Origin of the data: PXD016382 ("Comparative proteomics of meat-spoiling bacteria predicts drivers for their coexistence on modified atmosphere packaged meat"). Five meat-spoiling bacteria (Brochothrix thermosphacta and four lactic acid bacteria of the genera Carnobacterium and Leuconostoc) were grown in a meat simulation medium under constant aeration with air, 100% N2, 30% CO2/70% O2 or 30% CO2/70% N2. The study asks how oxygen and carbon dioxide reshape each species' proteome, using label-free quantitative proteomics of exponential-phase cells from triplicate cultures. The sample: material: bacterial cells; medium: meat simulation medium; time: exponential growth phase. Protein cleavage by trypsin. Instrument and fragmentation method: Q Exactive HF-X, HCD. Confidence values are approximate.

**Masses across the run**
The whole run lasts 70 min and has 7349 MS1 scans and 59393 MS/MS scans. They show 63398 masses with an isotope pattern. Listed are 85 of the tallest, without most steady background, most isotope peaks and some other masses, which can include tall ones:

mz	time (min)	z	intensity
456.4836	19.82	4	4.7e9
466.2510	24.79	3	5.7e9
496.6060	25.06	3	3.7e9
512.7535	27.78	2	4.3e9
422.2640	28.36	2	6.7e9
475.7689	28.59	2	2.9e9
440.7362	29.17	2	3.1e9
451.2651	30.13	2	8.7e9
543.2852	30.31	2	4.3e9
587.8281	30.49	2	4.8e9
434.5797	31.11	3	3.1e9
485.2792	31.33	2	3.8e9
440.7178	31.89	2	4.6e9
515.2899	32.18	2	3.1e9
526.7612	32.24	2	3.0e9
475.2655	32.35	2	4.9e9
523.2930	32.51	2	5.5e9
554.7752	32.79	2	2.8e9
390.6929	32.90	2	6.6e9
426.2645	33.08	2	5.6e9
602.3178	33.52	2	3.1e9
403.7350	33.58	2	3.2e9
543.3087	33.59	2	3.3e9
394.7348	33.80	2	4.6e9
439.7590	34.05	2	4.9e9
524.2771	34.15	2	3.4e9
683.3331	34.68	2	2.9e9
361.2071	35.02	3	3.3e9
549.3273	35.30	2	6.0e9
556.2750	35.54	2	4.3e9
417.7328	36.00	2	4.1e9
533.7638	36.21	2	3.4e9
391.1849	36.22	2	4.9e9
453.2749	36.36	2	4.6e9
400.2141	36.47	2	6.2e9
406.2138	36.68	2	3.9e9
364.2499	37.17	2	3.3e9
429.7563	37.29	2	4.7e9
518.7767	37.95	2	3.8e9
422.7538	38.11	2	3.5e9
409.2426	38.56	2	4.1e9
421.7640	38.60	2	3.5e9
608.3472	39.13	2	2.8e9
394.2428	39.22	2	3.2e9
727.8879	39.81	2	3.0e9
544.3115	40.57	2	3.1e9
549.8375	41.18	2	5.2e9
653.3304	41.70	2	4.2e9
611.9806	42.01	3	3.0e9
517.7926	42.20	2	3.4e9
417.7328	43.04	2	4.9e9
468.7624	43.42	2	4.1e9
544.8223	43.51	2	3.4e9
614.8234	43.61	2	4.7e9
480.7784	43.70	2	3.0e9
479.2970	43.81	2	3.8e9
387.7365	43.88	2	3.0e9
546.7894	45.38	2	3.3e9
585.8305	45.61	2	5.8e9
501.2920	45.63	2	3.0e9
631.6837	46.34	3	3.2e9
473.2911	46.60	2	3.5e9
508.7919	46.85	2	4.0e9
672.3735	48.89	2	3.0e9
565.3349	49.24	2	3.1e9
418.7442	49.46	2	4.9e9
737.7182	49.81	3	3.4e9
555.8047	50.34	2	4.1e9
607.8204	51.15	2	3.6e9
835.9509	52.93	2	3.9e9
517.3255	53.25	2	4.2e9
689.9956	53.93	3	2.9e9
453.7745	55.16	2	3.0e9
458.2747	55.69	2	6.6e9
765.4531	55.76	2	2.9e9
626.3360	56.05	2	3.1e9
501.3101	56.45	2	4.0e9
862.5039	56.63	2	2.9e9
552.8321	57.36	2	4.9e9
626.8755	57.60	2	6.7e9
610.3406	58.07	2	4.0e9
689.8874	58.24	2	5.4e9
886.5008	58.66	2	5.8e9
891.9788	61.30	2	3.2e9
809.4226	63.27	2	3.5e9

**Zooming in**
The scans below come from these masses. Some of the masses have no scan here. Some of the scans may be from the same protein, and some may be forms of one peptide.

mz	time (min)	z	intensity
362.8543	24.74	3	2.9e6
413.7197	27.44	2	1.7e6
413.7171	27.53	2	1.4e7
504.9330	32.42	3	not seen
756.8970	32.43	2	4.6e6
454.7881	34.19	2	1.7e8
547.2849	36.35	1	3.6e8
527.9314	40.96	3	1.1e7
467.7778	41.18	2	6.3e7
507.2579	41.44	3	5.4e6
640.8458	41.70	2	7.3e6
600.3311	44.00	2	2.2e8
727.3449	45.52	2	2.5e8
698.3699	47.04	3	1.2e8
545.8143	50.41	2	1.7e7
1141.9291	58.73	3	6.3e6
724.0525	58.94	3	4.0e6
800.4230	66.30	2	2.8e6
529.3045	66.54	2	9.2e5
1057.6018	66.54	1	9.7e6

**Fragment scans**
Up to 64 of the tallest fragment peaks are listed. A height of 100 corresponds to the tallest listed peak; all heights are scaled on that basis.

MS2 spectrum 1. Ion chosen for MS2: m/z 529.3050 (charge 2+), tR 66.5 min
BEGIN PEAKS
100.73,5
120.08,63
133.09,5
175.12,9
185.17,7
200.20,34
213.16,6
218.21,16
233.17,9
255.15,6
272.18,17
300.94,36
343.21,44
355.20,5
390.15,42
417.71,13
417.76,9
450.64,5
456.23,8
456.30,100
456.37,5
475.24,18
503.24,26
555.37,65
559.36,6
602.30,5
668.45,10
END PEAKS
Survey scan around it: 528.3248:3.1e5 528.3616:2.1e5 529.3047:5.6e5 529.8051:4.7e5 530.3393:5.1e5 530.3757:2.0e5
Annotation: y1 at 175.12; y2 at 272.18; y3 at 343.21; y4 at 456.30; y5 at 555.37; y6 at 668.45; b3 at 390.15; b4 at 503.24; y2-NH3 at 255.15; a4 at 475.24; internal-LV-CO at 185.17; internal-LV at 213.16; imm(F) at 120.08
Interpretation: [Gln->pyro-Glu]-QMFLVLAPR [99%]
Protein: Translation initiation factor IF-3 (infC, A0A9Q3SZX6)

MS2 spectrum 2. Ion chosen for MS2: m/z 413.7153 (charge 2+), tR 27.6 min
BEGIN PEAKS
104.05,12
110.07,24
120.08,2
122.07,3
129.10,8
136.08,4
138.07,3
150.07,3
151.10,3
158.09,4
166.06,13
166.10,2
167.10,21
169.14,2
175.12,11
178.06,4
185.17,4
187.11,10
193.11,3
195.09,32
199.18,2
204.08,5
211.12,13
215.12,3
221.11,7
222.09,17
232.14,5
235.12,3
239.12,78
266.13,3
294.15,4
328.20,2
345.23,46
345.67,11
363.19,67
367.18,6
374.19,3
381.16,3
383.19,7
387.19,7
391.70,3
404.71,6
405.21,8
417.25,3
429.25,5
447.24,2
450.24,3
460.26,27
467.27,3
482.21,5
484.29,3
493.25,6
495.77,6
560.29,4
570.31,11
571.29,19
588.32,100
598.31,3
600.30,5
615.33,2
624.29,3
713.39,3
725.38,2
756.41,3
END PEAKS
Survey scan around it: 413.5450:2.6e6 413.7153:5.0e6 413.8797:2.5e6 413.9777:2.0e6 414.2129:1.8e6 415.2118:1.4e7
Annotation: y1 at 175.12; y2 at 232.14; y3 at 345.23; y4 at 460.26; y5 at 588.32; y6 at 725.38; y6(2+) at 363.19; b2 at 239.12; b3 at 367.18; b4 at 482.21; y1-NH3 at 158.09; y2-NH3 at 215.12; y3-NH3 at 328.20; y5-H2O at 570.31; y5-NH3 at 571.29; b2-H2O at 221.11; a2 at 211.12; precursor-H2O(2+) at 404.71; precursor-NH3(2+) at 405.21; internal-HQ at 266.13; internal-HQD at 381.16; imm(H) at 110.07
Interpretation: THQDIGR [99%]
Protein: Translation initiation factor IF-3 (infC, A0A9Q3SZX6)

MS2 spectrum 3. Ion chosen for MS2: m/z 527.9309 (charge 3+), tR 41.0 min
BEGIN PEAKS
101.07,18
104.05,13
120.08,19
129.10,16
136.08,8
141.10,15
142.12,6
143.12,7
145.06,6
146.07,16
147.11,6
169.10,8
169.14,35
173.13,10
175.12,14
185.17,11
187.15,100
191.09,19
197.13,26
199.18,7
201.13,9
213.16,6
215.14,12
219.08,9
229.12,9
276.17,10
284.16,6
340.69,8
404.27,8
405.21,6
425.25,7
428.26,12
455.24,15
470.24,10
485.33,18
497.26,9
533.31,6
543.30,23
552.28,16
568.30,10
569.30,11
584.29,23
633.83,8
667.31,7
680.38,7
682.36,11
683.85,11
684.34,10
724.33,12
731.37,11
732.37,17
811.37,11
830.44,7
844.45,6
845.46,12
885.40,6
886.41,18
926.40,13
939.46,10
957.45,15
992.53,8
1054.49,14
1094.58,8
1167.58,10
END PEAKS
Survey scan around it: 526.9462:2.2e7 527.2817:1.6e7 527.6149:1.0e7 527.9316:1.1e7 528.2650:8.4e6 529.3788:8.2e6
Annotation: y1 at 147.11; y3 at 404.27; y4 at 533.31; y5 at 680.38; y5(2+) at 340.69; y8 at 939.46; y8(2+) at 470.24; y9 at 1054.49; y10 at 1167.58; y10(2+) at 584.29; y11(2+) at 633.83; y12(2+) at 682.36; y12(3+) at 455.24; b2 at 219.08; y1-H2O at 129.10; a2 at 191.09; internal-SPV at 284.16; internal-PVID at 425.25; internal-PVIDSG at 569.30; imm(M) at 104.05; imm(F) at 120.08
Interpretation: MSPVIDSGDFETRK [99%]
Protein: Translation initiation factor IF-3 (infC, A0A9Q3SZX6)

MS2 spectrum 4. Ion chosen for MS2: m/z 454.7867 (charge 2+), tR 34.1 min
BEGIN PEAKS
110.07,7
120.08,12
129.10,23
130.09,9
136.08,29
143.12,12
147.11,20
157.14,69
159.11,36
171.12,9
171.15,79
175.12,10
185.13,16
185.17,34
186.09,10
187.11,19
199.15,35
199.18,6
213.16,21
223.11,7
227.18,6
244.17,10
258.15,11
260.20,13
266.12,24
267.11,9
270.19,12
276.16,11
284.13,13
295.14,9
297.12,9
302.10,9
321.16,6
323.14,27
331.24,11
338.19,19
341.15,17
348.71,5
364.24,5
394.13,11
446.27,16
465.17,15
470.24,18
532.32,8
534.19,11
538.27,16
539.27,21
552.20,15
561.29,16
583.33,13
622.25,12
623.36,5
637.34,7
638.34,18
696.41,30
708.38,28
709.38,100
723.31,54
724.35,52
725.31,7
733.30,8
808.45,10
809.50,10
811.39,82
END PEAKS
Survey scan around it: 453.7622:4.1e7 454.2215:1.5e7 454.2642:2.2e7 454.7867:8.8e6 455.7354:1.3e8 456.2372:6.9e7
Annotation: y1 at 147.11; y4 at 470.24; y5 at 583.33; y6 at 696.41; y6(2+) at 348.71; y7 at 809.50; b2 at 213.16; y1-H2O at 129.10; y1-NH3 at 130.09; y2-NH3 at 187.11; a2 at 185.17; imm(H) at 110.07
Interpretation: VLLIHEGK [95%]
Protein: Translation initiation factor IF-3 (infC, A0A9Q3SZX6)
Probable co-eluting peptide: VVAVAEYR, 2+, precursor 453.77. Ions: y1 at 175.12; b2 at 199.15; b3 at 270.19; y2 at 338.19; y4 at 538.27; y5 at 637.34; y6 at 708.38

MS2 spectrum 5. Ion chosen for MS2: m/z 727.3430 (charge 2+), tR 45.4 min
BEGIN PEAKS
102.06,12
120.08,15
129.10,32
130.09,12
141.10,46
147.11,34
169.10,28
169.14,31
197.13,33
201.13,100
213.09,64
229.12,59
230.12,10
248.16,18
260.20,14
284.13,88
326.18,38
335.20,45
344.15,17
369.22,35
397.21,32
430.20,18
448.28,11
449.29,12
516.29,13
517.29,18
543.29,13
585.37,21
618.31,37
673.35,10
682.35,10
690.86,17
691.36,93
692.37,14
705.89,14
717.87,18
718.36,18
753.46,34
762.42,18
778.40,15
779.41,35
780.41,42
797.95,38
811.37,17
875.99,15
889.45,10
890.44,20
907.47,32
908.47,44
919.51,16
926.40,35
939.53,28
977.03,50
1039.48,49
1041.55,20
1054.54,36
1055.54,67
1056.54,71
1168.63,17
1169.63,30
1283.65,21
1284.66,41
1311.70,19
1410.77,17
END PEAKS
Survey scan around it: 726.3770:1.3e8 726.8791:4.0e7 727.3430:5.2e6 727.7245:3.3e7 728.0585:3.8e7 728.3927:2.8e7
Relative to scan 3, this peptide measures about 128.10 Da lighter. Moved by the same mass, divided by the ion's charge: that scan's y8 to 811.37 (y7 here), y9 to 926.40 (y8 here), y10 to 1039.48 (y9 here), y12(2+) to 618.31 (y11(2+) here).
Annotation: y7 at 811.37; y8 at 926.40; y9 at 1039.48; y11(2+) at 618.31; imm(F) at 120.08
Interpretation: MSPVIDSGDFETR [90%]
Protein: Translation initiation factor IF-3 (infC, A0A9Q3SZX6)

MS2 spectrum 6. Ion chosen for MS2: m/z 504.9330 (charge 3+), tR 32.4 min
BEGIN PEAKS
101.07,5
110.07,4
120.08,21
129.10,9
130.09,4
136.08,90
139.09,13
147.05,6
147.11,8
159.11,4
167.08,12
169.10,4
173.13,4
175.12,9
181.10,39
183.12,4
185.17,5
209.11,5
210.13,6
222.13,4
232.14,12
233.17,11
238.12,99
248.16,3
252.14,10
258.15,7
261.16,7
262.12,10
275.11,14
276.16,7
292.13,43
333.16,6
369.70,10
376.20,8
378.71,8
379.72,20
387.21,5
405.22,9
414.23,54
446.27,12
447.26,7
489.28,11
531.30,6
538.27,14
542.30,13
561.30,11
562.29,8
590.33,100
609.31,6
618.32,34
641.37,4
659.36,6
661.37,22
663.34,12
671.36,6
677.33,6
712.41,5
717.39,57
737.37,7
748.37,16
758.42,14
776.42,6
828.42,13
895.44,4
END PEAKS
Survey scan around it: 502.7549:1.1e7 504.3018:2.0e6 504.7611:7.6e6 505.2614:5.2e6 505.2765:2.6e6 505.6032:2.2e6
Annotation: y1 at 147.11; y2 at 248.16; y4 at 447.26; y5 at 562.29; y6 at 663.34; y7 at 776.42; b2 at 209.11; b5 at 538.27; b6 at 609.31; b7 at 737.37; y1-H2O at 129.10; y1-NH3 at 130.09; imm(Q) at 101.07; imm(H) at 110.07
Interpretation: HALTDAQLTDAQTK [90%]
Protein: Regulatory protein YycH domain-containing protein (KIJ12_00310, A0A9Q3SWP7)

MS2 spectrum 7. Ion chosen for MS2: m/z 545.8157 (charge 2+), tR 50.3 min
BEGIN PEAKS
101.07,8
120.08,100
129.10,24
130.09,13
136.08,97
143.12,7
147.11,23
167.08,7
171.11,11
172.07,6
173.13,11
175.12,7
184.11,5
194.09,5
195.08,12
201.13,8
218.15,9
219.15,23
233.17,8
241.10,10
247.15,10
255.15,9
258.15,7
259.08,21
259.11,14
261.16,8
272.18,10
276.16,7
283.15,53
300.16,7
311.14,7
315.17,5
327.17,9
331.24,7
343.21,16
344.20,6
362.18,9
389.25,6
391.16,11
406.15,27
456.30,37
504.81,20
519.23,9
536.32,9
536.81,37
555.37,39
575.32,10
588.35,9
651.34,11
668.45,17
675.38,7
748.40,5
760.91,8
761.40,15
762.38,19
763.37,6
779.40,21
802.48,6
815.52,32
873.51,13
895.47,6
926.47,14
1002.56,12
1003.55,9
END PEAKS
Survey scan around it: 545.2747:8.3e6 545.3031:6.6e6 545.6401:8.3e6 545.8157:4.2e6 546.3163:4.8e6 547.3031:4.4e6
Against scan 1, the neutral mass is about 33.02 Da heavier. Recurring here: scan 1's y1, y2, y3, y4, y5 and y6.
Annotation: y1 at 175.12; y2 at 272.18; y3 at 343.21; y4 at 456.30; y5 at 555.37; y6 at 668.45; y7 at 815.52; y2-NH3 at 255.15; b2-NH3 at 259.08; b3-NH3 at 406.15; b4-NH3 at 519.23; a1 at 101.07; precursor-H2O(2+) at 536.81; imm(F) at 120.08
Interpretation: QM[Oxidation]FLVLAPR [99%]
Protein: Translation initiation factor IF-3 (infC, A0A9Q3SZX6)
Probable co-eluting peptide: YFQDFLEK, 2+, precursor 545.27. Ions: y1 at 147.11; b2 at 311.14; y3 at 389.25; y4 at 536.32; y5 at 651.34; y6 at 779.40; y7 at 926.47

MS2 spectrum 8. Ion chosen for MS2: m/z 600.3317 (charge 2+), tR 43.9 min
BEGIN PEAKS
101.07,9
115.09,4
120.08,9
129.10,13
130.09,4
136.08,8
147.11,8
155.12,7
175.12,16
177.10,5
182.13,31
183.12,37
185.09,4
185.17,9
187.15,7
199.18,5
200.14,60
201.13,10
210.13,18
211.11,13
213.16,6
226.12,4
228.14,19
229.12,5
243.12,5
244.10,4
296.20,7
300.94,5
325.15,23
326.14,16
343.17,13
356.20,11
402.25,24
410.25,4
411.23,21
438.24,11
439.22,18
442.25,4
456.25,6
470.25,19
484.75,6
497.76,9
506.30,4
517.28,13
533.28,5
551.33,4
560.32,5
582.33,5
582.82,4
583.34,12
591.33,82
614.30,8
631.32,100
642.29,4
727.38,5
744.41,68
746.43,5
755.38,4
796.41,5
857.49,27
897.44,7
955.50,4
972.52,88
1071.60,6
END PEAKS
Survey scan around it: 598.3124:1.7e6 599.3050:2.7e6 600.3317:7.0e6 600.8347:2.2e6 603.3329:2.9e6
Annotation: y1 at 175.12; y3 at 402.25; y4 at 517.28; y5 at 631.32; y6 at 744.41; y7 at 857.49; y8 at 972.52; y9 at 1071.60; b2 at 228.14; b3 at 343.17; b4 at 456.25; y5-NH3 at 614.30; y6-NH3 at 727.38; y8-NH3 at 955.50; b2-H2O at 210.13; b2-NH3 at 211.11; b3-H2O at 325.15; b3-NH3 at 326.14; b4-H2O at 438.24; b4-NH3 at 439.22; b5-H2O at 551.33; a1 at 101.07; a2 at 200.14; precursor-H2O(2+) at 591.33; internal-DL-CO at 201.13; internal-DL at 229.12
Interpretation: QVDLINDNIR [99%]
Protein: Translation initiation factor IF-3 (infC, A0A9Q3SZX6)

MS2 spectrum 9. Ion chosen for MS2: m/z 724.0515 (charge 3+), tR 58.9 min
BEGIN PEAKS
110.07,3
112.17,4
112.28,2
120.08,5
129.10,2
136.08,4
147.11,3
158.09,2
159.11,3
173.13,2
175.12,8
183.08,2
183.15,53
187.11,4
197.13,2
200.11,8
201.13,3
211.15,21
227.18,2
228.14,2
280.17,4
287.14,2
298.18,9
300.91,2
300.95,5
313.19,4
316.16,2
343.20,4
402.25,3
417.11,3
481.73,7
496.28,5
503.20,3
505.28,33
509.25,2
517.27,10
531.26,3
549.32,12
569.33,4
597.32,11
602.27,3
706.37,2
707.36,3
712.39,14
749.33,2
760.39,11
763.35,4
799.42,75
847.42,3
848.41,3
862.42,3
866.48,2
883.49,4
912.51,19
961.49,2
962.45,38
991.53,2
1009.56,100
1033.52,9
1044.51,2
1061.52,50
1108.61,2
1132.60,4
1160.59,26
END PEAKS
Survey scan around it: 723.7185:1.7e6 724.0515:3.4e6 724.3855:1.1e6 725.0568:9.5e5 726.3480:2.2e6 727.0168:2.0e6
Annotation: y1 at 175.12; y3 at 402.25; y4 at 549.32; y5 at 712.39; y6 at 799.42; y7 at 912.51; y8 at 1009.56; y8(2+) at 505.28; b2 at 200.11; b3 at 313.19; b5 at 597.32; b6 at 760.39; b7 at 847.42; b8 at 962.45; b8(2+) at 481.73; b9 at 1061.52; b9(2+) at 531.26; b10 at 1160.59; y1-NH3 at 158.09; y8-H2O(2+) at 496.28; b2-NH3 at 183.08; a5 at 569.33; a9 at 1033.52; a10 at 1132.60; internal-IS-CO at 173.13; internal-PI-CO at 183.15; internal-VP at 197.13; internal-IS at 201.13; internal-PI at 211.15; internal-NI at 228.14; internal-PIS-H2O at 280.17; internal-PIS at 298.18; internal-HYSD at 503.20; imm(H) at 110.07; imm(F) at 120.08; imm(Y) at 136.08
Interpretation: AQIFHYSDVVPISYFNIR isolated at M+1 [99%]
Protein: Regulatory protein YycH domain-containing protein (KIJ12_00310, A0A9Q3SWP7)

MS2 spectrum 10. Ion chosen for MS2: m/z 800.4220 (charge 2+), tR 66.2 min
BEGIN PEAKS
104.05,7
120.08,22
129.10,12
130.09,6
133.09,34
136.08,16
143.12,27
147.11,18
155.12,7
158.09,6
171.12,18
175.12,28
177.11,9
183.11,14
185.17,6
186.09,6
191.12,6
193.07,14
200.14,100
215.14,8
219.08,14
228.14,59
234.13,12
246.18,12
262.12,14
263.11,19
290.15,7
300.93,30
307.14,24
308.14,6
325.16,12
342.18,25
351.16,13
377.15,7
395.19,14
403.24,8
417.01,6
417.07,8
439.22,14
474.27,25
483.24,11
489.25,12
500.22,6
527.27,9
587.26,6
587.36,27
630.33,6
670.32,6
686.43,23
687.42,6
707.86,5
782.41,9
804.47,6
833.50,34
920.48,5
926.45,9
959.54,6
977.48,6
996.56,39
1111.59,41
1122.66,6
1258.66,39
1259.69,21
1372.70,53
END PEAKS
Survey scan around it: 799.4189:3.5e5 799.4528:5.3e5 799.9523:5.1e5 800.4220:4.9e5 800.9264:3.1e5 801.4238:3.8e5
Annotation: y1 at 175.12; y2 at 290.15; y3 at 403.24; y4 at 474.27; y5 at 587.36; y6 at 686.43; y7 at 833.50; y8 at 996.56; y9 at 1111.59; y10 at 1258.66; y11 at 1372.70; b2 at 228.14; b3 at 342.18; b4 at 489.25; y1-NH3 at 158.09; b3-NH3 at 325.16; b5-NH3 at 587.26; a2 at 200.14; internal-NF-CO at 234.13; internal-NF at 262.12; internal-NFD at 377.15; imm(F) at 120.08; imm(Y) at 136.08
Interpretation: NLNFDYFVLALDR [99%]
Protein: Regulatory protein YycH domain-containing protein (KIJ12_00310, A0A9Q3SWP7)

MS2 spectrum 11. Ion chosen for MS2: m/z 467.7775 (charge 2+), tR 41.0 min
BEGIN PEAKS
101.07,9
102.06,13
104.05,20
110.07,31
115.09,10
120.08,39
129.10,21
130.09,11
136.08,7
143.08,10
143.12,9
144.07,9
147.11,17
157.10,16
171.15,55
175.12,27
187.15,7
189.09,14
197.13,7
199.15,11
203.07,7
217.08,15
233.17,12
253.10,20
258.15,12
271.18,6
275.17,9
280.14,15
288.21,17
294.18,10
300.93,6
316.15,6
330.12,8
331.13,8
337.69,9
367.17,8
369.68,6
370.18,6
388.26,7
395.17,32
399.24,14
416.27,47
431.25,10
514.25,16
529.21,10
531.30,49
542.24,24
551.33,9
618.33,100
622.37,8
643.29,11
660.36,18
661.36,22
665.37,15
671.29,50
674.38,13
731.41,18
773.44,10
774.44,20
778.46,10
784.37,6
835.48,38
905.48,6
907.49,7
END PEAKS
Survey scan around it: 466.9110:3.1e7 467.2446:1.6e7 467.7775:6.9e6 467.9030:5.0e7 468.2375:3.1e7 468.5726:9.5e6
Annotation: y1 at 147.11; y2 at 275.17; y3 at 388.26; y4 at 551.33; y5 at 665.37; y6 at 778.46; y7 at 835.48; b2 at 157.10; y1-NH3 at 130.09; y2-NH3 at 258.15; a2 at 129.10; imm(Q) at 101.07; imm(Y) at 136.08
Interpretation: VGLNYLQK [95%]
Protein: Regulatory protein YycH domain-containing protein (KIJ12_00310, A0A9Q3SWP7)

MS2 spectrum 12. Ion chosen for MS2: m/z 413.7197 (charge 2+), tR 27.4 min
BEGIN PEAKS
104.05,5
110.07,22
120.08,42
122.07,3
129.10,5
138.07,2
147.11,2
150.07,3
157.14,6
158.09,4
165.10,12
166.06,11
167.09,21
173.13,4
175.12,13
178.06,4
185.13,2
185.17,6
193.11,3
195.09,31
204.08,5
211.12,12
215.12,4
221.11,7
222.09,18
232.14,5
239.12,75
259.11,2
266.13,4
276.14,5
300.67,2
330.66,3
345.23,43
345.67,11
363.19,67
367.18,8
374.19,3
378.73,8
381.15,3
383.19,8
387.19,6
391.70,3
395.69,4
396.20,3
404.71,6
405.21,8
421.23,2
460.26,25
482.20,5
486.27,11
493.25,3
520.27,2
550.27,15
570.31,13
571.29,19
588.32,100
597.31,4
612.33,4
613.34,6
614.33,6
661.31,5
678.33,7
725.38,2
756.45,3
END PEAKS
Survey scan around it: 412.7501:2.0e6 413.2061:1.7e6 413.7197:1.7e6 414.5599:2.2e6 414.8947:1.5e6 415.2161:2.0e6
The same precursor as scan 2 and at about the same time. Recurring here: scan 2's b4, y1, y2, y3, y4, y5, y6 and y6(2+).
Annotation: y1 at 175.12; y2 at 232.14; y3 at 345.23; y4 at 460.26; y5 at 588.32; y6 at 725.38; y6(2+) at 363.19; b2 at 239.12; b3 at 367.18; b4 at 482.20; y1-NH3 at 158.09; y2-NH3 at 215.12; y5-H2O at 570.31; y5-NH3 at 571.29; b2-H2O at 221.11; a2 at 211.12; precursor-H2O(2+) at 404.71; precursor-NH3(2+) at 405.21; internal-HQ at 266.13; internal-HQD at 381.15; imm(H) at 110.07
Interpretation: THQDIGR [99%]
Protein: Translation initiation factor IF-3 (infC, A0A9Q3SZX6)

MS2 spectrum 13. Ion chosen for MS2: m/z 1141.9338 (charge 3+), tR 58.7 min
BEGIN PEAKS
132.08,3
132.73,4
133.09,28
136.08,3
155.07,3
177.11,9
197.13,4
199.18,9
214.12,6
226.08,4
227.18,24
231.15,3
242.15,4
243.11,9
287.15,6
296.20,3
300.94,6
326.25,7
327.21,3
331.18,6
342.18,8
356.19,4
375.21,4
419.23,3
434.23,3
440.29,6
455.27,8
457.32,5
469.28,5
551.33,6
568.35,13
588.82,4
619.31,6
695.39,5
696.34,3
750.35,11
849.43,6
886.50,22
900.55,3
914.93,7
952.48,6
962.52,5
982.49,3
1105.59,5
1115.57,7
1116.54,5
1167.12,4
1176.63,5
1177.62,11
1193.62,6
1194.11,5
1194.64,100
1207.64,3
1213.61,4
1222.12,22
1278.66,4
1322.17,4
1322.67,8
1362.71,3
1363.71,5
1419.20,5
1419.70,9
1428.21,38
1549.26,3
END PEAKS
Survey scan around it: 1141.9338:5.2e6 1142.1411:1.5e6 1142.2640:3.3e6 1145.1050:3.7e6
Annotation: y4 at 434.23; y6 at 619.31; y7 at 750.35; y8 at 849.43; y9 at 962.52; y13 at 1362.71; b2 at 242.15; b7 at 900.55; b11(2+) at 695.39; b21-NH3(2+) at 1222.12; b22-NH3(2+) at 1278.66; imm(Y) at 136.08; y13 iso1 at 1363.71
Interpretation: QLLEIFRPTQYIVNQTDGSQQLVMNATDAK isolated at M+2 [35%]; alternatively QLLEIFRPTQYIVN[Deamidated]QTDGSQQLVMNATDAK isolated at M+1 [15%]
The extra dalton could be deamidation or an isotope peak.
Protein: Regulatory protein YycH domain-containing protein (KIJ12_00310, A0A9Q3SWP7), if the peptide is right

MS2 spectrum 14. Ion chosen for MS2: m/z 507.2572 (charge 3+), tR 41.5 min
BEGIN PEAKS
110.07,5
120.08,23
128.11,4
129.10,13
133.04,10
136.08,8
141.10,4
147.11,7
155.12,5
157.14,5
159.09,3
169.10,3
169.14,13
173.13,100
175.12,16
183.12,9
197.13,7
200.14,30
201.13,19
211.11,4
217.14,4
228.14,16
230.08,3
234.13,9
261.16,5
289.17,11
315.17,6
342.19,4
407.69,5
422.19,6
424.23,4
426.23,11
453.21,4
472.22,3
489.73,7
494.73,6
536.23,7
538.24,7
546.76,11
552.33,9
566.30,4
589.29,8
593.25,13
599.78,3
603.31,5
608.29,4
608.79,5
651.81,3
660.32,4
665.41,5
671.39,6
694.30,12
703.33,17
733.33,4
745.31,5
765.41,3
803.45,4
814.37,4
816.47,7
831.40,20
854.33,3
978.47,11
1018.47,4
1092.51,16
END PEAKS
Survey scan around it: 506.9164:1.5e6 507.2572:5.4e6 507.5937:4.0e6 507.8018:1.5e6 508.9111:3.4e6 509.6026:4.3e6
Annotation: y1 at 175.12; y2 at 289.17; y3 at 426.23; y4 at 589.29; y5 at 703.33; y6 at 831.40; y7 at 978.47; y7(2+) at 489.73; y8 at 1092.51; y8(2+) at 546.76; y10(2+) at 660.32; b2 at 201.13; b3 at 315.17; y6-NH3 at 814.37; y6-NH3(2+) at 407.69; y8-NH3(2+) at 538.24; y10-NH3(2+) at 651.81; b2-H2O at 183.12; a2 at 173.13; internal-LN-CO at 200.14; internal-LN at 228.14; imm(H) at 110.07; imm(F) at 120.08; imm(Y) at 136.08
Interpretation: SLNINFQNYHNR [99%]
Protein: Regulatory protein YycH domain-containing protein (KIJ12_00310, A0A9Q3SWP7)

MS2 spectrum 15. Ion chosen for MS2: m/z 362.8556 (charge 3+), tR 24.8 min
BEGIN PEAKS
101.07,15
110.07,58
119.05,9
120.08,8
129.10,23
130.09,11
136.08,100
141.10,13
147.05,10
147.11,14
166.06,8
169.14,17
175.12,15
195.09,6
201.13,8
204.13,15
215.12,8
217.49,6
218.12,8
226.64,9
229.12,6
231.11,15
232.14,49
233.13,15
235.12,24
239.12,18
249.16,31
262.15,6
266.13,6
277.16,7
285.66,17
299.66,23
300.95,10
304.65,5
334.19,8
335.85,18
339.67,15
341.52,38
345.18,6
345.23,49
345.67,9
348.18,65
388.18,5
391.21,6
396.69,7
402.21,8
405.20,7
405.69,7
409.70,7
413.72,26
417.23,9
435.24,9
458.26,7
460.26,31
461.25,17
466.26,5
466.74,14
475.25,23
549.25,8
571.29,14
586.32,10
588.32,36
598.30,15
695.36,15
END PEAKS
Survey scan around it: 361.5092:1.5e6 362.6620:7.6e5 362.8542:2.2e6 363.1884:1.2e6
Compared with scan 12, the neutral mass is about 260.12 Da heavier. Recurring here: scan 12's y1, y2, y3, y4 and y5.
Annotation: y1 at 175.12; y2 at 232.14; y3 at 345.23; y4 at 460.26; y5 at 588.32; y7(2+) at 413.72; y2-NH3 at 215.12; y5-NH3 at 571.29; y5-H2O(2+) at 285.66; y7-NH3(2+) at 405.20; b4-CH4SO at 435.24; a2 at 233.13; precursor-CH4SO(3+) at 341.52; imm(Q) at 101.07; imm(H) at 110.07
Interpretation: M[Oxidation]ITHQDIGR [99%]
Protein: Translation initiation factor IF-3 (infC, A0A9Q3SZX6)

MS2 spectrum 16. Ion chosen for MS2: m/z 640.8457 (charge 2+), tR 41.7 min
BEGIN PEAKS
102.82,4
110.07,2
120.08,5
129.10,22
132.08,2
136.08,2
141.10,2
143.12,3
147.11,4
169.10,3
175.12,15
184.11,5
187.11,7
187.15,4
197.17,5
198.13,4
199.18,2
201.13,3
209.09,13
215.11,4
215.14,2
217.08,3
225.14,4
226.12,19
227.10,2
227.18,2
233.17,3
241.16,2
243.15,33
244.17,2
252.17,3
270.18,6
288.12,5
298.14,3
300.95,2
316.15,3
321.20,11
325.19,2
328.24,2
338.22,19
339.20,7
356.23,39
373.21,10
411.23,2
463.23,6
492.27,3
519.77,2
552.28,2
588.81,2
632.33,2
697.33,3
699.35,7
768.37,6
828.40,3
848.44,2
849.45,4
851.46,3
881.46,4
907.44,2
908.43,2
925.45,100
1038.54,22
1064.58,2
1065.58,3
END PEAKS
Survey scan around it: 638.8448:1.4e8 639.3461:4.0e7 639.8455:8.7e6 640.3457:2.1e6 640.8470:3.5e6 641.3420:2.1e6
Annotation: y1 at 175.12; y4 at 552.28; y5 at 699.35; y6 at 828.40; y7 at 925.45; y7(2+) at 463.23; y8 at 1038.54; y8(2+) at 519.77; b2 at 243.15; b3 at 356.23; y7-H2O at 907.44; y7-NH3 at 908.43; b2-H2O at 225.14; b2-NH3 at 226.12; b3-H2O at 338.22; b3-NH3 at 339.20; a3 at 328.24; precursor-NH3(2+) at 632.33; internal-VD-CO at 187.11; internal-PE-H2O at 209.09; internal-VD at 215.11; internal-PE at 227.10; imm(F) at 120.08; imm(Y) at 136.08
Interpretation: NKLPEFYVDR [99%]
Protein: Regulatory protein YycH domain-containing protein (KIJ12_00310, A0A9Q3SWP7)
Probable co-eluting peptide: SEALLASTGYNR, 2+, precursor 641.33. Ions: b2 at 217.08; b3 at 288.12; y6 at 697.33; y7 at 768.37; y8 at 881.46; y10 at 1065.58

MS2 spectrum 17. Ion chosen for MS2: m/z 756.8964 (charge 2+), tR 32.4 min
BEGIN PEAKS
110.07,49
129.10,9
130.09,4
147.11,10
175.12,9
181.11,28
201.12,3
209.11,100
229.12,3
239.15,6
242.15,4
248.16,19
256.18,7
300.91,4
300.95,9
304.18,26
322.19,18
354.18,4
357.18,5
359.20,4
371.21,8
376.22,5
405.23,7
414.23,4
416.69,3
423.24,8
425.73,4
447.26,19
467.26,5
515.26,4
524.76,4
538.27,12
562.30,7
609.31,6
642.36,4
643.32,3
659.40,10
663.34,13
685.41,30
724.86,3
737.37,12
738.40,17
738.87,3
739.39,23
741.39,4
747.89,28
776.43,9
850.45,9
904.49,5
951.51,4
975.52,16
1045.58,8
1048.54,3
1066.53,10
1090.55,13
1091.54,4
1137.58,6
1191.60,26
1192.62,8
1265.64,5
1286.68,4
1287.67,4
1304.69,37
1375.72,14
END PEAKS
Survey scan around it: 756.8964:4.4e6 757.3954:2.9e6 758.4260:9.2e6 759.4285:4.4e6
Same neutral mass as scan 6, at another charge and at about the same time. Recurring here: that scan's b6, b7, y1, y2, y4, y5, y6 and y7.
Annotation: y1 at 147.11; y2 at 248.16; y3 at 376.22; y4 at 447.26; y5 at 562.30; y6 at 663.34; y7 at 776.43; y8 at 904.49; y9 at 975.52; y10 at 1090.55; y11 at 1191.60; y12 at 1304.69; y13 at 1375.72; b2 at 209.11; b3 at 322.19; b4 at 423.24; b5 at 538.27; b6 at 609.31; b7 at 737.37; b8 at 850.45; b8(2+) at 425.73; b9 at 951.51; b10 at 1066.53; b11 at 1137.58; b12 at 1265.64; y1-H2O at 129.10; y1-NH3 at 130.09; y3-NH3 at 359.20; y12-H2O at 1286.68; y12-NH3 at 1287.67; b3-H2O at 304.18; b4-H2O at 405.23; b10-H2O(2+) at 524.76; a2 at 181.11; precursor-H2O(2+) at 747.89; internal-QL at 242.15; imm(H) at 110.07
Interpretation: HALTDAQLTDAQTK [99%]
Protein: Regulatory protein YycH domain-containing protein (KIJ12_00310, A0A9Q3SWP7)

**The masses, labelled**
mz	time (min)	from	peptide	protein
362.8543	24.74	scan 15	M[Oxidation]ITHQDIGR	infC
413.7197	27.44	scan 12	THQDIGR	infC
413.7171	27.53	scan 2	THQDIGR	infC
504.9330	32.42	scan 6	HALTDAQLTDAQTK	Regulatory protein YycH domain-containing protein (A0A9Q3SWP7)
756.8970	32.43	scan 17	HALTDAQLTDAQTK	Regulatory protein YycH domain-containing protein (A0A9Q3SWP7)
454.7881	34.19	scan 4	VLLIHEGK	infC
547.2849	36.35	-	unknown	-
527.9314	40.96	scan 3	MSPVIDSGDFETRK	infC
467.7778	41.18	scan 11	VGLNYLQK	Regulatory protein YycH domain-containing protein (A0A9Q3SWP7)
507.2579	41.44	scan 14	SLNINFQNYHNR	Regulatory protein YycH domain-containing protein (A0A9Q3SWP7)
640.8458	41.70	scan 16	NKLPEFYVDR	Regulatory protein YycH domain-containing protein (A0A9Q3SWP7)
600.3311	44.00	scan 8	QVDLINDNIR	infC
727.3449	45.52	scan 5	MSPVIDSGDFETR	infC
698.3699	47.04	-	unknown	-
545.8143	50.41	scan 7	QM[Oxidation]FLVLAPR	infC
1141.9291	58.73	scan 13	QLLEIFRPTQYIVNQTDGSQQLVMNATDAK isolated at M+2 (only a guess)	Regulatory protein YycH domain-containing protein (A0A9Q3SWP7), if the peptide is right
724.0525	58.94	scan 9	AQIFHYSDVVPISYFNIR isolated at M+1	Regulatory protein YycH domain-containing protein (A0A9Q3SWP7)
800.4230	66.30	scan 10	NLNFDYFVLALDR	Regulatory protein YycH domain-containing protein (A0A9Q3SWP7)
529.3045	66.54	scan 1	[Gln->pyro-Glu]-QMFLVLAPR	infC
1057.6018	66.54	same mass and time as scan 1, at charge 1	[Gln->pyro-Glu]-QMFLVLAPR	infC

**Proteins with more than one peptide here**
- Scans 1, 2, 3, 4, 5, 7, 8, 12 and 15: 7 peptides of Translation initiation factor IF-3 (infC, A0A9Q3SZX6). These scans cover residues 9-18, 22-29, 94-107, 130-138 and 164-172 of its 175 residues.
- Scans 6, 9, 10, 11, 14, 16 and 17: 6 peptides of Regulatory protein YycH domain-containing protein (KIJ12_00310, A0A9Q3SWP7). These scans cover residues 87-100, 116-133, 143-155, 192-211 and 278-287 of its 432 residues. Scan 13 may belong here too.